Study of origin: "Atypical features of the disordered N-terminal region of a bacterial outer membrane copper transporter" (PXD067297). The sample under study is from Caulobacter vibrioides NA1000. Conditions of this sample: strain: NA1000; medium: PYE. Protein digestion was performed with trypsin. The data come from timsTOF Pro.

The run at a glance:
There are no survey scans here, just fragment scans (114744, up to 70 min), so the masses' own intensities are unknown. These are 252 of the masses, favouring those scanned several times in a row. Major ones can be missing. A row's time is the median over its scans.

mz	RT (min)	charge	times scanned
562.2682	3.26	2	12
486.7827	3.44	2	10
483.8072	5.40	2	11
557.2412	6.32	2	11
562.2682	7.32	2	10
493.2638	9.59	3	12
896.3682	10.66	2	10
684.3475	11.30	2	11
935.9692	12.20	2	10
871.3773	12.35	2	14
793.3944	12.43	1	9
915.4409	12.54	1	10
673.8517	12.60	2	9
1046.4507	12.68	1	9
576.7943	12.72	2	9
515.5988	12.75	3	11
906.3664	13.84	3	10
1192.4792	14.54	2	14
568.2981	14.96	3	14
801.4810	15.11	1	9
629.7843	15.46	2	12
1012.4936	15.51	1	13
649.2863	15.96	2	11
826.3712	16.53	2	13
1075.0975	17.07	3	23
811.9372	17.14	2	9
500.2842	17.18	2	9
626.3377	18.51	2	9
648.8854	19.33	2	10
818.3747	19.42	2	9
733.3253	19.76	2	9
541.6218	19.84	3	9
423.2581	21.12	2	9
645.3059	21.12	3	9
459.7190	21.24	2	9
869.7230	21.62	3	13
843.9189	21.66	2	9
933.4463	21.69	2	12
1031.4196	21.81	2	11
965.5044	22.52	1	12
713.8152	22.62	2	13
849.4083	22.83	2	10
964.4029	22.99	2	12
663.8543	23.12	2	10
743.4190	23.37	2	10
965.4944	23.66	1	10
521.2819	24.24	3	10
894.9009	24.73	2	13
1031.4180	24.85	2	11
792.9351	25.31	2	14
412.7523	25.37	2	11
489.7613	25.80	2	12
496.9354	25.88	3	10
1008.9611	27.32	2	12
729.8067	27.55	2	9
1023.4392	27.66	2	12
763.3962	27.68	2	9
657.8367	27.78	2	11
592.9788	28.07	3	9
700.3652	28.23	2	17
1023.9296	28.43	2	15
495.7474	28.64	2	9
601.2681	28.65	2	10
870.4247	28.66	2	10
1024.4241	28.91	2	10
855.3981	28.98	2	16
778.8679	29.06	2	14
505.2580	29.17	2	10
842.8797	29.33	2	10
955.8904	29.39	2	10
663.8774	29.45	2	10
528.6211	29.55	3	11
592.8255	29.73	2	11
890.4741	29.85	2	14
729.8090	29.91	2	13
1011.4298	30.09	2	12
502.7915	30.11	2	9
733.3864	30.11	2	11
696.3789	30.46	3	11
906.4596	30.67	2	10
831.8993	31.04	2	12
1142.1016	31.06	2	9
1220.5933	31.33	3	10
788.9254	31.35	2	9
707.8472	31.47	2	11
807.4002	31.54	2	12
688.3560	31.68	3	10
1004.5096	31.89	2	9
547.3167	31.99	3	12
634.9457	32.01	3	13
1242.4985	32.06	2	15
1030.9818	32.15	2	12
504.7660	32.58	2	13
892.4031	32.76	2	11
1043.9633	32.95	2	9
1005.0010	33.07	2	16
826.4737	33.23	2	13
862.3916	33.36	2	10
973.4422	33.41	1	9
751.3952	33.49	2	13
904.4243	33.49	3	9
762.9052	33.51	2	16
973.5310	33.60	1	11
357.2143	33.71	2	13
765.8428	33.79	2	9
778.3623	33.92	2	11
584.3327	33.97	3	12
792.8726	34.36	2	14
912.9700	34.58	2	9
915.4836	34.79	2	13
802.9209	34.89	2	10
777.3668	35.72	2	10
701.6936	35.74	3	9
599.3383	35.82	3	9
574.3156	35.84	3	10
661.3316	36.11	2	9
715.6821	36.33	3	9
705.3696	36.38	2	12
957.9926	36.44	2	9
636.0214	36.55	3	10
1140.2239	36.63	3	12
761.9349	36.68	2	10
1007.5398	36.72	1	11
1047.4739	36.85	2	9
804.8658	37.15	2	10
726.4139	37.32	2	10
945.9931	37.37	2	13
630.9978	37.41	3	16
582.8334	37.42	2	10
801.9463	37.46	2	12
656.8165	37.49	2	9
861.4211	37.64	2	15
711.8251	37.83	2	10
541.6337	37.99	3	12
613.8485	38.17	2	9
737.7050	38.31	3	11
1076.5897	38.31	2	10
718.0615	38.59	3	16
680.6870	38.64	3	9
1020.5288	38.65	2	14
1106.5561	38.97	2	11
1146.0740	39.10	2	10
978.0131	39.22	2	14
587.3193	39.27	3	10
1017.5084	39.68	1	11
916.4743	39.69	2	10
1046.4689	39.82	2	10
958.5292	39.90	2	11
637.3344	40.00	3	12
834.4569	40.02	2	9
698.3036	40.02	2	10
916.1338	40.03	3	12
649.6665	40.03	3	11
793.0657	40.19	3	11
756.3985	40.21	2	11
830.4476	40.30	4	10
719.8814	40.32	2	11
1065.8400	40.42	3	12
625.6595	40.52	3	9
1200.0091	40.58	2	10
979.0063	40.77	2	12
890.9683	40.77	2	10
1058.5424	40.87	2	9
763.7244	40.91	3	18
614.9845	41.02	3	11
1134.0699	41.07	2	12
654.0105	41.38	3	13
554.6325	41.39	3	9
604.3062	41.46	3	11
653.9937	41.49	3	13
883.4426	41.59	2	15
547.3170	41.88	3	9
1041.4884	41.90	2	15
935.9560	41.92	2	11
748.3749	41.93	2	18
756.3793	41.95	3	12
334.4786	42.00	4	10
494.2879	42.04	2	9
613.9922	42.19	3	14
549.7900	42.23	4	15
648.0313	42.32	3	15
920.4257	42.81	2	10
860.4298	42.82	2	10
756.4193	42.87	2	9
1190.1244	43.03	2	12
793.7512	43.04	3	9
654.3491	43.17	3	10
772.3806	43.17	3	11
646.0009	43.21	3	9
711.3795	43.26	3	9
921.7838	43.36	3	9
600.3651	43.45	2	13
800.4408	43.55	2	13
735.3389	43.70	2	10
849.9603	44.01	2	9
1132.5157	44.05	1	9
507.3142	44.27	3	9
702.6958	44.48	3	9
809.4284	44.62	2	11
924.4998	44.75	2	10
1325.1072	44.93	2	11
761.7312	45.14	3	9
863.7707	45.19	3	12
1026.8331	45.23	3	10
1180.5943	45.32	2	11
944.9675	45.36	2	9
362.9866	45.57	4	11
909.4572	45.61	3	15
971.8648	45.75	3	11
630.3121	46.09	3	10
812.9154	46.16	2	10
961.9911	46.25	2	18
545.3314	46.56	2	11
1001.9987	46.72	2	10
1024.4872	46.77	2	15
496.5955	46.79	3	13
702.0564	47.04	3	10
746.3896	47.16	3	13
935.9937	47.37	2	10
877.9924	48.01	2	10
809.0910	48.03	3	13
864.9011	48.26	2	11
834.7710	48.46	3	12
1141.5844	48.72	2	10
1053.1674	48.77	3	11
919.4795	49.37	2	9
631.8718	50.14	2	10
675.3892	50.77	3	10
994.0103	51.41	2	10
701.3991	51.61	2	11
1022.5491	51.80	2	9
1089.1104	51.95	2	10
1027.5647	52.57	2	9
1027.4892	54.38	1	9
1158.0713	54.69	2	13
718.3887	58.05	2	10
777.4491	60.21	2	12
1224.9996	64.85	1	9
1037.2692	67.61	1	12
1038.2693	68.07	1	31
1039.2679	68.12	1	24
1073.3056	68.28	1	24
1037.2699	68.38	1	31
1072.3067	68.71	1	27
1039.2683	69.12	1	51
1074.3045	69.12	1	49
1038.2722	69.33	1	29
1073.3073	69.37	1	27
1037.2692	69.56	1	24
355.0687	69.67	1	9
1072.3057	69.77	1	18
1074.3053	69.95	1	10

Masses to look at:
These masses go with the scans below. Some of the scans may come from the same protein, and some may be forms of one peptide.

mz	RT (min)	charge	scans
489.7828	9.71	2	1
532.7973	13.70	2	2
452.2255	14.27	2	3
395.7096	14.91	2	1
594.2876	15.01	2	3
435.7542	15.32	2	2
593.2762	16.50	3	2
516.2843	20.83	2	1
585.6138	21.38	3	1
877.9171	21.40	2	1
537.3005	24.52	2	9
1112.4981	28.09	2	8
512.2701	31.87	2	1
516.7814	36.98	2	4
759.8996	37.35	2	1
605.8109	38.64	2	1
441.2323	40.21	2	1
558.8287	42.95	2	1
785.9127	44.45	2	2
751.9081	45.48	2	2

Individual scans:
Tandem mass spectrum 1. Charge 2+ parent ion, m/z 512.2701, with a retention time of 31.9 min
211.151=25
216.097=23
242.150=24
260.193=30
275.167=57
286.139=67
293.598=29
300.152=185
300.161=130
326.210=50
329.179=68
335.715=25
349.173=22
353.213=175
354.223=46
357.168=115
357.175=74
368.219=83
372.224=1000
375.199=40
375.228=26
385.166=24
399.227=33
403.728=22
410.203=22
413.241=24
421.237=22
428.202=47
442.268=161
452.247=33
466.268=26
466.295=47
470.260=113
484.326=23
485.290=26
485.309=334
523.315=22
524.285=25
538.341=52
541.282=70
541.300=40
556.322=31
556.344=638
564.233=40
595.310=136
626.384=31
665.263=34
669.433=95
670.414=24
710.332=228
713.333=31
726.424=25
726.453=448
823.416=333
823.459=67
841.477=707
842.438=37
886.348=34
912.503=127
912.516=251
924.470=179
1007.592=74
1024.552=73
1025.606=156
First choice: VTLDGYDLK
Assignment confidence: good, 90%
Annotation:
260.193: y2
375.228: y3
595.310: y5
710.332: y6
823.416: y7
924.470: y8

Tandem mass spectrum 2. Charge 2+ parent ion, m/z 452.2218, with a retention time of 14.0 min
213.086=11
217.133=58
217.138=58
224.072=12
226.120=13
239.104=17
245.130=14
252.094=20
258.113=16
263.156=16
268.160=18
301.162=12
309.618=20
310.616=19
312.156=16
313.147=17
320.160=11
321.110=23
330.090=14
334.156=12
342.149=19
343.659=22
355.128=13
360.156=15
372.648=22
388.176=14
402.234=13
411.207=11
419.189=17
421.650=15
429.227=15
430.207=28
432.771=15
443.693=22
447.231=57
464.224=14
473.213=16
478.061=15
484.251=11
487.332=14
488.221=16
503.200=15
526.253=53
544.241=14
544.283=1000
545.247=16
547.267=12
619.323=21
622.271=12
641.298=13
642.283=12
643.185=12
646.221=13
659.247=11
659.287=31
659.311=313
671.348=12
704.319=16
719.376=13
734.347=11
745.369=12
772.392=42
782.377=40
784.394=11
First choice: MIDPQSGR
Assignment confidence: firm, 99%
Annotation:
447.231: y4
544.283: y5
659.311: y6
772.392: y7
245.130: b2
360.156: b3
301.162: y3-H2O
429.227: y4-H2O
430.207: y4-NH3
641.298: y6-H2O
642.283: y6-NH3
342.149: b3-H2O
217.138: a2
213.086: int DP
226.120: int PQ
313.147: int PQS

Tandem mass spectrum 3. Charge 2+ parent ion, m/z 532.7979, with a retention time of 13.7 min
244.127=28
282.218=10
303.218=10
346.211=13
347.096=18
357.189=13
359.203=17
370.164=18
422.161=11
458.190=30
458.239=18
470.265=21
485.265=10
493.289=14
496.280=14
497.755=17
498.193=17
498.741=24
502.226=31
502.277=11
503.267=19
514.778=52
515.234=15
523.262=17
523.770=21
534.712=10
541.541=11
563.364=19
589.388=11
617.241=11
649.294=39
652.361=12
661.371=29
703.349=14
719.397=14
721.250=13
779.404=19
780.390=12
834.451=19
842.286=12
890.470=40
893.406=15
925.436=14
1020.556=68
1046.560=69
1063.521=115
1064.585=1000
First choice: TERDFLKR
Assignment confidence: fair, 65%
Annotation:
303.218: y2
563.364: y4
502.226: b4
649.294: b5
890.470: b7
661.371: y5-NH3
359.203: a3
1064.585: precursor

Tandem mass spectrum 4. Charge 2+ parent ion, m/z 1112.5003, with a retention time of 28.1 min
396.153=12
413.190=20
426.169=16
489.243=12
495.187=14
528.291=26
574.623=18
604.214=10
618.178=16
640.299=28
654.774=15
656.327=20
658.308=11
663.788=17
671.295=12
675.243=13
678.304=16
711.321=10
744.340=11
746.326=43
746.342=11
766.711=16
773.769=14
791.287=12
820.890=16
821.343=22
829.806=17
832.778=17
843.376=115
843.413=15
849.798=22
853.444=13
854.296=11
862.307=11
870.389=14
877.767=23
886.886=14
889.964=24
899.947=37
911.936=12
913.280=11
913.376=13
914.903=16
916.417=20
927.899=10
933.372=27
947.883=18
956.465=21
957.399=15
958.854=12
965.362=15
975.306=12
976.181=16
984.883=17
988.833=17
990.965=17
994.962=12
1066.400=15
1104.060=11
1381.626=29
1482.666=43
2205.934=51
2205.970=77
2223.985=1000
First choice: QAADVADAPDAQDLPPC[Carbamidomethyl]ADQR
Assignment confidence: good, 90%
Annotation:
489.243: y4
746.326: y6
843.376: y7
956.465: y8
1482.666: y13
870.389: y16++
671.295: b7
1381.626: b14
2223.985: precursor

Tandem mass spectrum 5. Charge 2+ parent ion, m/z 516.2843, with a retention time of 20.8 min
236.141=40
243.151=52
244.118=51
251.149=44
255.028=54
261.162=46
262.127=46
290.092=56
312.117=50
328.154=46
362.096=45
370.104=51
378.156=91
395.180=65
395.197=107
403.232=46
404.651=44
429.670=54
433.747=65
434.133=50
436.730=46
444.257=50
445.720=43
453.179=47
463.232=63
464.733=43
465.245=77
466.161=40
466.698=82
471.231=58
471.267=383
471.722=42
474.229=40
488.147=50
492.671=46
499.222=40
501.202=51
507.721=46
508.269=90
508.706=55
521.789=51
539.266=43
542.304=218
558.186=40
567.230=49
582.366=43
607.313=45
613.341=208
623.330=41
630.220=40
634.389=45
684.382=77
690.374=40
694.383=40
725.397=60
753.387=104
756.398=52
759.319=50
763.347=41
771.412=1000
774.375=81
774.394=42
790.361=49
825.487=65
First choice: FISAAAPQAR
Assignment confidence: firm, 99%
Annotation:
471.267: y4
542.304: y5
613.341: y6
684.382: y7
771.412: y8
261.162: b2
433.747: y9-H2O++
243.151: b2-H2O

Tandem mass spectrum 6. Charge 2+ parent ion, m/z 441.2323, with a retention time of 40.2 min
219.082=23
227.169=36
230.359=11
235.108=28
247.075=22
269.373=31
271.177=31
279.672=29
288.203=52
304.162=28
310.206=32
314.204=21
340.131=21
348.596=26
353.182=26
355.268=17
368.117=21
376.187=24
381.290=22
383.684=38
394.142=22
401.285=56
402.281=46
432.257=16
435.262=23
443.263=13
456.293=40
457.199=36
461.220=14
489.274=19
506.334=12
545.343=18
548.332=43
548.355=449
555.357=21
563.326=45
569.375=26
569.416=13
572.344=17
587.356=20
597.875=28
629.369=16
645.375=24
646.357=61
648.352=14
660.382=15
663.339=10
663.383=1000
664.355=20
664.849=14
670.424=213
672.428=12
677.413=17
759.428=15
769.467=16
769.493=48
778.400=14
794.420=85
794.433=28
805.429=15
First choice: SMDFLLR
Assignment confidence: firm, 99%
Annotation:
288.203: y2
401.285: y3
548.355: y4
663.383: y5
794.420: y6
219.082: b2
271.177: y2-NH3
645.375: y5-H2O
646.357: y5-NH3
247.075: int MD
376.187: int DFL
394.142: int MDF
489.274: int DFLL
Probably mixed in: LVTIALPR [z=2] - y4 456.293, y5 569.375, y6 670.424, y7 769.493

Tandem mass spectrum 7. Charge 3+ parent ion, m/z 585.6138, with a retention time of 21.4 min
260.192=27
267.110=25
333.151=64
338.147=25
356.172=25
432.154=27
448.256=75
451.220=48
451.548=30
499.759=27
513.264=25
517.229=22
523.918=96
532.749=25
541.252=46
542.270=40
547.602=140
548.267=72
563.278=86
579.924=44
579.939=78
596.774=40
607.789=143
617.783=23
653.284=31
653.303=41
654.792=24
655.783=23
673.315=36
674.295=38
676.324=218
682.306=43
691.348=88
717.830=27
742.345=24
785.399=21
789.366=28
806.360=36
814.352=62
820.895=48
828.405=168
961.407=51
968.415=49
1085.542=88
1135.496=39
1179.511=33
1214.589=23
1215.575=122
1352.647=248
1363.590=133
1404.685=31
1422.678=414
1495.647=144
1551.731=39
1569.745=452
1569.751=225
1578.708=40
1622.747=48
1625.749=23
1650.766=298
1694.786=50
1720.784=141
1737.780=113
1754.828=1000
First choice: NAFAHESGIHQDGMLK
Assignment confidence: firm, 99%
Annotation:
260.192: y2
448.256: y4
563.278: y5
691.348: y6
828.405: y7
499.759: y9++
1085.542: y10
1214.589: y11
607.789: y11++
676.324: y12++
1422.678: y13
1569.745: y14
523.918: y14+++
820.895: y15++
547.602: y15+++
333.151: b3
541.252: b5
814.352: b8
532.749: b10++
596.774: b11++
1495.647: b14
1404.685: y13-H2O
1551.731: y14-H2O
1622.747: y15-H2O
674.295: b13-NH3++
579.939: precursor-NH3+++
1754.828: precursor
267.110: int HE
338.147: int AHE
356.172: int FAH
432.154: int QDGM

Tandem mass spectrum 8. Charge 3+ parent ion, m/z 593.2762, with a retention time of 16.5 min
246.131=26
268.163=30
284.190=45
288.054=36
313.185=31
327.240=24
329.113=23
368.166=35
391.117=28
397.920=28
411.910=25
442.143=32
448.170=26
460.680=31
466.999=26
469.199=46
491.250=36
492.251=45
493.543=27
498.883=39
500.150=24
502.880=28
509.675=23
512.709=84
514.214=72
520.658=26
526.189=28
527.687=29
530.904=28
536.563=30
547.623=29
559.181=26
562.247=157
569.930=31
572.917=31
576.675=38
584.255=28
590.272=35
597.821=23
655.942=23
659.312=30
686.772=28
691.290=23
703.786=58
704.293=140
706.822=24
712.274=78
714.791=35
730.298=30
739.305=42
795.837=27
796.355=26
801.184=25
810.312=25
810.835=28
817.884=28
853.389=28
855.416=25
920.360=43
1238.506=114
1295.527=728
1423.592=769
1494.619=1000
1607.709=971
First choice: AVLAQGDVSSDEDC[Carbamidomethyl]RR
Assignment confidence: firm, 99%
Annotation:
491.250: y3
246.131: y3++
368.166: y5++
469.199: y7++
512.709: y8++
562.247: y9++
1238.506: y10
1295.527: y11
1423.592: y12
1494.619: y13
498.883: y13+++
1607.709: y14
920.360: y7-NH3
460.680: y7-NH3++
703.786: y12-NH3++
739.305: y13-NH3++
795.837: y14-NH3++
313.185: int LAQ

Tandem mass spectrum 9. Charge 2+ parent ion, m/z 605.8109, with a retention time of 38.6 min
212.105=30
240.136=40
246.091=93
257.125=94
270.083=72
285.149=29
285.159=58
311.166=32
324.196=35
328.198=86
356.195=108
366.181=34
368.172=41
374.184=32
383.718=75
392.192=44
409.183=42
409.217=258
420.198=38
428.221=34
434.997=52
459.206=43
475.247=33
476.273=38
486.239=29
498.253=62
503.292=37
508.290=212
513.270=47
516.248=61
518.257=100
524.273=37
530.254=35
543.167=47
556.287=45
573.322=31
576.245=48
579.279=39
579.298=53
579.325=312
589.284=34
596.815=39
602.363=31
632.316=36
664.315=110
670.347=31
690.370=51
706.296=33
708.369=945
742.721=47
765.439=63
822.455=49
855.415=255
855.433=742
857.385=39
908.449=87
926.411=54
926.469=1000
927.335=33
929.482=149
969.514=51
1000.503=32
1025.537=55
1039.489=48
First choice: GGAVAFEAVSFR
Assignment confidence: firm, 99%
Annotation:
409.217: y3
508.290: y4
579.325: y5
708.369: y6
855.433: y7
428.221: y7++
926.469: y8
1025.537: y9
513.270: y9++
285.159: b4
356.195: b5
632.316: b7
392.192: y3-NH3
690.370: y6-H2O
908.449: y8-H2O
328.198: a5
596.815: precursor-H2O++

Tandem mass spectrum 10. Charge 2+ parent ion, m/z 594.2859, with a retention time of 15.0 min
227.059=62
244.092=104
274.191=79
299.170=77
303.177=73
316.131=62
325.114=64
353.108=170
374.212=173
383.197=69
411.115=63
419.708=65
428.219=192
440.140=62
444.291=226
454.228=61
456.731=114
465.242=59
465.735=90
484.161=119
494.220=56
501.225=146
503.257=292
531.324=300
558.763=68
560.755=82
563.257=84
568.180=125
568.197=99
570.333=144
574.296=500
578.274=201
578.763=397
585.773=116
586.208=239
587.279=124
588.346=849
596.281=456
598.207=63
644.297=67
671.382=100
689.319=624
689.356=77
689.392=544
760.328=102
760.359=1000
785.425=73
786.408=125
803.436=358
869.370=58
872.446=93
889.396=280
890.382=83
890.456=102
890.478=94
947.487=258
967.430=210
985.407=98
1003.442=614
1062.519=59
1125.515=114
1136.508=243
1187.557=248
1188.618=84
First choice: ALNEADAEAAGR
Assignment confidence: firm, 99%
Annotation:
303.177: y3
374.212: y4
503.257: y5
574.296: y6
689.319: y7
760.359: y8
889.396: y9
1003.442: y10
558.763: y11++
299.170: b3
428.219: b4
585.773: precursor-NH3++
1187.557: precursor

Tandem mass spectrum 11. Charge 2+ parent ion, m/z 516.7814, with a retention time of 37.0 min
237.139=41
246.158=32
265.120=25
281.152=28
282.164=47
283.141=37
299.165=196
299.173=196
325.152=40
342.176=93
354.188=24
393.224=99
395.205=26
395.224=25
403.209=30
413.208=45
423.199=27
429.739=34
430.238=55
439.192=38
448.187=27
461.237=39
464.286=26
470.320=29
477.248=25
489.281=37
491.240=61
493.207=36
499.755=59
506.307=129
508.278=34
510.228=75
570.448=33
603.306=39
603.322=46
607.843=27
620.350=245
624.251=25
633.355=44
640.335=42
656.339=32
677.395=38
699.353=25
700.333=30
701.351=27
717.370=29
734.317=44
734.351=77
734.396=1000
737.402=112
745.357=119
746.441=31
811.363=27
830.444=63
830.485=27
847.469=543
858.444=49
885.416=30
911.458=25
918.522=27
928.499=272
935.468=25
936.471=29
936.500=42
First choice: NALNNLFAR
Assignment confidence: firm, 99%
Annotation:
246.158: y2
393.224: y3
506.307: y4
620.350: y5
734.396: y6
847.469: y7
918.522: y8
299.173: b3
413.208: b4
640.335: b6
858.444: b8
489.281: y4-NH3
603.322: y5-NH3
717.370: y6-NH3
830.444: y7-NH3
395.205: b4-H2O
510.228: b5-NH3
508.278: precursor-NH3++
342.176: int LNN

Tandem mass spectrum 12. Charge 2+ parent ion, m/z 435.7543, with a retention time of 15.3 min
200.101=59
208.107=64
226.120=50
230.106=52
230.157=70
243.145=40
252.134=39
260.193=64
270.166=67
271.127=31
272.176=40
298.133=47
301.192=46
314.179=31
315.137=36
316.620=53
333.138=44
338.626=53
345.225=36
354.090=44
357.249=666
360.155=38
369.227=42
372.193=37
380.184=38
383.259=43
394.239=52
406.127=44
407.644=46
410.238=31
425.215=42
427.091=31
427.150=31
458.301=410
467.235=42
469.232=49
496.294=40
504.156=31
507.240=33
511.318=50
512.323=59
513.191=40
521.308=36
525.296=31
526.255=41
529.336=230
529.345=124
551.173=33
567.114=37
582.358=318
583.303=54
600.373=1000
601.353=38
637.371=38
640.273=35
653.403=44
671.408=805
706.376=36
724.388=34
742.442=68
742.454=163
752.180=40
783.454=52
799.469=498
First choice: AGAAAATPLK
Assignment confidence: firm, 99%
Annotation:
260.193: y2
357.249: y3
458.301: y4
529.336: y5
600.373: y6
671.408: y7
742.442: y8
799.469: y9
200.101: b3
724.388: b9
511.318: y5-H2O
582.358: y6-H2O
653.403: y7-H2O
706.376: b9-H2O

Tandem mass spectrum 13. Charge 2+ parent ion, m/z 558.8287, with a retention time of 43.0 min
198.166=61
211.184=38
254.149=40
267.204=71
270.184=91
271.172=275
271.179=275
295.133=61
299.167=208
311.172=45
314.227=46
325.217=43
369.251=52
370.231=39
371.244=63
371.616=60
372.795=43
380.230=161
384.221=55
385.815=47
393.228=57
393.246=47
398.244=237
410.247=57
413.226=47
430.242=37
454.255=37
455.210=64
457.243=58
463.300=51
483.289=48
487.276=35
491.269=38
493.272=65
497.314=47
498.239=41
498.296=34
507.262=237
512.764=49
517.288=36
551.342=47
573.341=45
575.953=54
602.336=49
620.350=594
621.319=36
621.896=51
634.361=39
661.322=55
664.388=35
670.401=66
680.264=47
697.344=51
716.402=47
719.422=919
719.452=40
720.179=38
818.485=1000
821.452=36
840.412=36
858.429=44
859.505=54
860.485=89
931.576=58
First choice: GAGLVVINFAR
Assignment confidence: firm, 99%
Annotation:
393.228: y3
507.262: y4
620.350: y5
719.422: y6
818.485: y7
931.576: y8
299.167: b4
398.244: b5
497.314: b6
380.230: b5-H2O
271.179: a4
270.184: int GLV
369.251: int GLVV

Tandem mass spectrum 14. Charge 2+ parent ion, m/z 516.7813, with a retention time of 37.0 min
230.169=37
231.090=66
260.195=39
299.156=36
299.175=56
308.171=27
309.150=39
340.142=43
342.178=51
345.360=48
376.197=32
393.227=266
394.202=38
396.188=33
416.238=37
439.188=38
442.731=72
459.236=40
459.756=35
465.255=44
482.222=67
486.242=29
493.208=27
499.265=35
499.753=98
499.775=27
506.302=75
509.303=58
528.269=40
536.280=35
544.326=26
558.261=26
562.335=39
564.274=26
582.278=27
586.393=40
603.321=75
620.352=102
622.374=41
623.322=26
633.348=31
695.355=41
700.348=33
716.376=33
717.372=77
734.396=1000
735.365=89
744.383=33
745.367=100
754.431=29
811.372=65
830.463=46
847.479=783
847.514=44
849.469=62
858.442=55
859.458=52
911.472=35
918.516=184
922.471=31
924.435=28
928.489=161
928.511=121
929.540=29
The same precursor as scan 11 and at about the same time. The peaks in common include scan 11's b3, b8, y3, y4, y5, y6, y7 and y8.
First choice: NALNNLFAR
Assignment confidence: firm, 99%
Annotation:
393.227: y3
506.302: y4
620.352: y5
734.396: y6
847.479: y7
918.516: y8
459.756: y8++
299.175: b3
858.442: b8
376.197: y3-NH3
603.321: y5-NH3
717.372: y6-NH3
830.463: y7-NH3
396.188: b4-NH3
623.322: b6-NH3
342.178: int LNN

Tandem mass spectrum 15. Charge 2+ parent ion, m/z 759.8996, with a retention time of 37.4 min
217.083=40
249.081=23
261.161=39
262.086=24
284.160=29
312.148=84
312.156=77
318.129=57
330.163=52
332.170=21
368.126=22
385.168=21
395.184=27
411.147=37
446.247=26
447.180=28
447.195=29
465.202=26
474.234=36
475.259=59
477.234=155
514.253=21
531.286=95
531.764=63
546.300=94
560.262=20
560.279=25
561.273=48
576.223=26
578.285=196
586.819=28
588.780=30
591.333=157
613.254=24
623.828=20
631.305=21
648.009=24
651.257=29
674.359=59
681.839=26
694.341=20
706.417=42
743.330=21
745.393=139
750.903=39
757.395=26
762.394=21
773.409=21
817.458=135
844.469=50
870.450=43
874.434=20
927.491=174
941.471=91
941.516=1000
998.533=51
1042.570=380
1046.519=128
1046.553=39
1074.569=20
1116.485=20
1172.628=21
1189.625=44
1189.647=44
First choice: DTIFTPVAQAAQTR
Assignment confidence: firm, 99%
Annotation:
475.259: y4
546.300: y5
674.359: y6
745.393: y7
844.469: y8
941.516: y9
1042.570: y10
1189.625: y11
217.083: b2
330.163: b3
477.234: b4
578.285: b5
1172.628: y11-NH3
312.156: b3-H2O
560.279: b5-H2O
750.903: precursor-H2O++
261.161: int IF

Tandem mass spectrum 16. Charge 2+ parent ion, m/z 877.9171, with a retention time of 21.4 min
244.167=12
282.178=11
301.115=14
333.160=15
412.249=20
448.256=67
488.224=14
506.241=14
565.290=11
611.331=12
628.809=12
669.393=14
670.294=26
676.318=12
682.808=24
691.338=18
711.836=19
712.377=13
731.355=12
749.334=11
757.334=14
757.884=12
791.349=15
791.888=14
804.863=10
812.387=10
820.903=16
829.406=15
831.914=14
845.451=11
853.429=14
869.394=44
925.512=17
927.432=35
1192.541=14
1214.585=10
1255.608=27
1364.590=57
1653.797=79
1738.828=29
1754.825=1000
Same neutral mass as scan 7, in a different charge state and at about the same time. The peaks in common include that scan's b3, y4, y6, y11, y12++ and y15++.
First choice: NAFAHESGIHQDGMLK
Assignment confidence: firm, 99%
Annotation:
448.256: y4
691.338: y6
1214.585: y11
676.318: y12++
711.836: y13++
820.903: y15++
333.160: b3
670.294: b6
757.334: b7
927.432: b9
1192.541: b11
1364.590: b13
682.808: b13++
804.863: b15++
812.387: y15-NH3++
869.394: precursor-NH3++
1754.825: precursor
301.115: int QDG

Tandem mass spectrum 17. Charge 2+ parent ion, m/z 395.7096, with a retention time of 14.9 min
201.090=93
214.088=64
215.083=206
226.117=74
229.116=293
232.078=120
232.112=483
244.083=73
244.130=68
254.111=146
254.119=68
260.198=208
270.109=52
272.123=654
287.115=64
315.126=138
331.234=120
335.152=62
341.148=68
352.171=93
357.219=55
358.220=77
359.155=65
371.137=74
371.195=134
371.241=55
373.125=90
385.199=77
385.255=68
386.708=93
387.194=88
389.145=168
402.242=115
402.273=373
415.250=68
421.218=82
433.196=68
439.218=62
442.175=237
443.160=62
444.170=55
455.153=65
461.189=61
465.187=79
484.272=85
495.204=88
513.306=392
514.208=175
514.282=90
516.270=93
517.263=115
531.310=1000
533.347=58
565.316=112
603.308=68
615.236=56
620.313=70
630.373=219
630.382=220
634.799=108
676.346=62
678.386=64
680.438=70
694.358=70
First choice: C[Carbamidomethyl]VEAAIK
Assignment confidence: firm, 98%
Annotation:
260.198: y2
331.234: y3
402.273: y4
531.310: y5
630.382: y6
389.145: b3
513.306: y5-H2O
514.282: y5-NH3
371.137: b3-H2O
442.175: b4-H2O
232.112: a2
386.708: precursor-H2O++
387.194: precursor-NH3++
229.116: int VE
254.111: int EAA-H2O
272.123: int EAA
371.195: int VEAA

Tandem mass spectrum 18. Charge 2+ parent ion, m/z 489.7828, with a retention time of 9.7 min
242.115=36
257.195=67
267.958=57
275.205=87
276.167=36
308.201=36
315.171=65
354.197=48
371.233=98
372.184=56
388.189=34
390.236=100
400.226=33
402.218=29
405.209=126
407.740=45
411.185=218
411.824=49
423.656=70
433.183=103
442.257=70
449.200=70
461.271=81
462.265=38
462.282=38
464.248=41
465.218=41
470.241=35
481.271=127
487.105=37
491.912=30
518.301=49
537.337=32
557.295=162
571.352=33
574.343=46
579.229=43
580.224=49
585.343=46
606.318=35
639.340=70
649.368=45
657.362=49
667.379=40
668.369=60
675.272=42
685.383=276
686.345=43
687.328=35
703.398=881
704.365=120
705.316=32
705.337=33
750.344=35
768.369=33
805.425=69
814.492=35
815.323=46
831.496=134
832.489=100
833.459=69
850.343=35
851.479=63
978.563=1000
First choice: FKELADKK
Assignment confidence: firm, 99%
Annotation:
275.205: y2
390.236: y3
461.271: y4
703.398: y6
831.496: y7
276.167: b2
405.209: b3
518.301: b4
704.365: b6
257.195: y2-H2O
685.383: y6-H2O
407.740: y7-NH3++
388.189: b3-NH3
686.345: b6-H2O
687.328: b6-NH3
481.271: precursor-NH3++
978.563: precursor

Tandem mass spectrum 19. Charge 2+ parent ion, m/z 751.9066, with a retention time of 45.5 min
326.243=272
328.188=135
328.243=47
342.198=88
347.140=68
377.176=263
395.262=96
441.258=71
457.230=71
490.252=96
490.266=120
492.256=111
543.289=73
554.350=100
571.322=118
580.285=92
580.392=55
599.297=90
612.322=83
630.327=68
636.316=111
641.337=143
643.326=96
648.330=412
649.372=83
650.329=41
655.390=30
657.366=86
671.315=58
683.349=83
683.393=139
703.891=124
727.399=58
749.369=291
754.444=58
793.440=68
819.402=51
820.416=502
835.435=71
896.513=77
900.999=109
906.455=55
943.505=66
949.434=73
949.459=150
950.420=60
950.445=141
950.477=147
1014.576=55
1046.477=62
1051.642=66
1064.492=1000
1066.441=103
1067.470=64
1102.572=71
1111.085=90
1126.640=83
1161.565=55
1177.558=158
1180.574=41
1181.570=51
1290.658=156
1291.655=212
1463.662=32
First choice: VLILDEATSALDSR
Assignment confidence: firm, 99%
Annotation:
377.176: y3
490.266: y4
648.330: y6
749.369: y7
820.416: y8
949.459: y9
1064.492: y10
1177.558: y11
1290.658: y12
326.243: b3
554.350: b5
683.393: b6
754.444: b7
1126.640: b11
543.289: y5-H2O
630.327: y6-H2O
1046.477: y10-H2O
580.285: y11-H2O++
1291.655: y12 isotope

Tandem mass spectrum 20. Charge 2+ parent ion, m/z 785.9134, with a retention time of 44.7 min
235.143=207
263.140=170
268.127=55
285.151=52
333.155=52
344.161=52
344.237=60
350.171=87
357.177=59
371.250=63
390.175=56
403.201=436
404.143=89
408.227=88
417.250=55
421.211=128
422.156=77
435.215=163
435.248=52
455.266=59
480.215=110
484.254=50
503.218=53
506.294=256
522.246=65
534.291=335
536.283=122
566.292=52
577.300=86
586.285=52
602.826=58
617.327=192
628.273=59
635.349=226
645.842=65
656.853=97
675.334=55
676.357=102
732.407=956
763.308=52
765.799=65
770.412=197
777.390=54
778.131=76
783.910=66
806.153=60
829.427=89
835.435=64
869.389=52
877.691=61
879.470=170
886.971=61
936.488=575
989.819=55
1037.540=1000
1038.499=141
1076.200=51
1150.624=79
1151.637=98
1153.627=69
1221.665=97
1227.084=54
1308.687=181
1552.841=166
First choice: YVSAITGFPVQFNK
Assignment confidence: firm, 99%
Annotation:
408.227: y3
536.283: y4
732.407: y6
879.470: y7
1037.540: y9
1150.624: y10
1221.665: y11
1308.687: y12
263.140: b2
350.171: b3
421.211: b4
534.291: b5
635.349: b6
936.488: b9
602.826: y11-NH3++
645.842: y12-H2O++
403.201: b4-H2O
617.327: b6-H2O
235.143: a2
777.390: precursor-NH3++
390.175: int QFN
1151.637: y10 isotope

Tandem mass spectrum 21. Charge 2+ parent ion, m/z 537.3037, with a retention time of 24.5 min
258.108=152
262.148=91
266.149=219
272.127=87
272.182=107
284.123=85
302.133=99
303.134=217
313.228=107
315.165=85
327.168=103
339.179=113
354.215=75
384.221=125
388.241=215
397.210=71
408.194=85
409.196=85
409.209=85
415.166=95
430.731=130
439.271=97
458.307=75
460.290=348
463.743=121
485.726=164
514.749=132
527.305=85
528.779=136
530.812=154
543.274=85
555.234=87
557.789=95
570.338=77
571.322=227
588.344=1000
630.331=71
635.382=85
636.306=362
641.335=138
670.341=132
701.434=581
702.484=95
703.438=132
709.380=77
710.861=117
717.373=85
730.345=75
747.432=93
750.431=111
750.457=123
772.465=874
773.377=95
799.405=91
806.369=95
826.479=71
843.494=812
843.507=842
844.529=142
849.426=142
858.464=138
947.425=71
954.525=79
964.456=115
First choice: TEAAIQATLR
Assignment confidence: firm, 99%
Annotation:
460.290: y4
588.344: y5
701.434: y6
772.465: y7
843.507: y8
302.133: b3
570.338: y5-H2O
571.322: y5-NH3
826.479: y8-NH3
954.525: y9-H2O
284.123: b3-H2O
528.779: precursor-NH3++
272.127: int EAA
384.221: int AAIQ

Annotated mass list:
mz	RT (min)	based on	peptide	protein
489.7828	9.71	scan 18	FKELADKK	leuA
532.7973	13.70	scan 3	TERDFLKR (uncertain)	leuA, if the peptide is right
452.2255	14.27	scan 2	MIDPQSGR	Fe-S cluster assembly ABC-type transport system, permease and ATPase components (A0A0H3C7S0)
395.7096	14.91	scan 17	C[Carbamidomethyl]VEAAIK	leuA
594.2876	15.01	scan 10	ALNEADAEAAGR	Fe-S cluster assembly ABC-type transport system, permease and ATPase components (A0A0H3C7S0)
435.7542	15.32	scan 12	AGAAAATPLK	D-xylose 1-dehydrogenase (A0A0H3C9W0)
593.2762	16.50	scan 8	AVLAQGDVSSDEDC[Carbamidomethyl]RR	D-xylose 1-dehydrogenase (A0A0H3C9W0)
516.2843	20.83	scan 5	FISAAAPQAR	Fe-S cluster assembly ABC-type transport system, permease and ATPase components (A0A0H3C7S0)
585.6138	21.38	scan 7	NAFAHESGIHQDGMLK	leuA
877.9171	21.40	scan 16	NAFAHESGIHQDGMLK	leuA
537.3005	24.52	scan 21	TEAAIQATLR	Fe-S cluster assembly ABC-type transport system, permease and ATPase components (A0A0H3C7S0)
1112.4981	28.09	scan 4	QAADVADAPDAQDLPPC[Carbamidomethyl]ADQR	Fe-S cluster assembly ABC-type transport system, permease and ATPase components (A0A0H3C7S0)
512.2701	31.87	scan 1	VTLDGYDLK	Fe-S cluster assembly ABC-type transport system, permease and ATPase components (A0A0H3C7S0)
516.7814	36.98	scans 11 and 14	NALNNLFAR	leuA
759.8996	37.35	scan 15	DTIFTPVAQAAQTR	Fe-S cluster assembly ABC-type transport system, permease and ATPase components (A0A0H3C7S0)
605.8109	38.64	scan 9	GGAVAFEAVSFR	Fe-S cluster assembly ABC-type transport system, permease and ATPase components (A0A0H3C7S0)
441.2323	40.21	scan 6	SMDFLLR	Fe-S cluster assembly ABC-type transport system, permease and ATPase components (A0A0H3C7S0)
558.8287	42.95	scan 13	GAGLVVINFAR	D-xylose 1-dehydrogenase (A0A0H3C9W0)
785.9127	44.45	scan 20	YVSAITGFPVQFNK	leuA
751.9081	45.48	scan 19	VLILDEATSALDSR	Fe-S cluster assembly ABC-type transport system, permease and ATPase components (A0A0H3C7S0)

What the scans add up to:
- Scans 1, 2, 4, 5, 6, 9, 10, 15, 19 and 21: 10 peptides of Fe-S cluster assembly ABC-type transport system, permease and ATPase components (CCNA_01374, A0A0H3C7S0). These scans cover residues 128-151, 186-192, 248-259, 377-409, 450-466 and 558-581 of its 643 residues.
- Scans 7, 11, 14, 16, 17, 18 and 20: 5 peptides of 2-isopropylmalate synthase (leuA, B8H607). These scans cover residues 164-170, 282-295, 301-316, 370-377 and 502-510 of its 524 residues. Scan 3 may belong here too.
- Scans 8, 12 and 13: 3 peptides of D-xylose 1-dehydrogenase (CCNA_02738, A0A0H3C9W0). These scans cover residues 38-48, 67-82 and 220-229 of its 273 residues.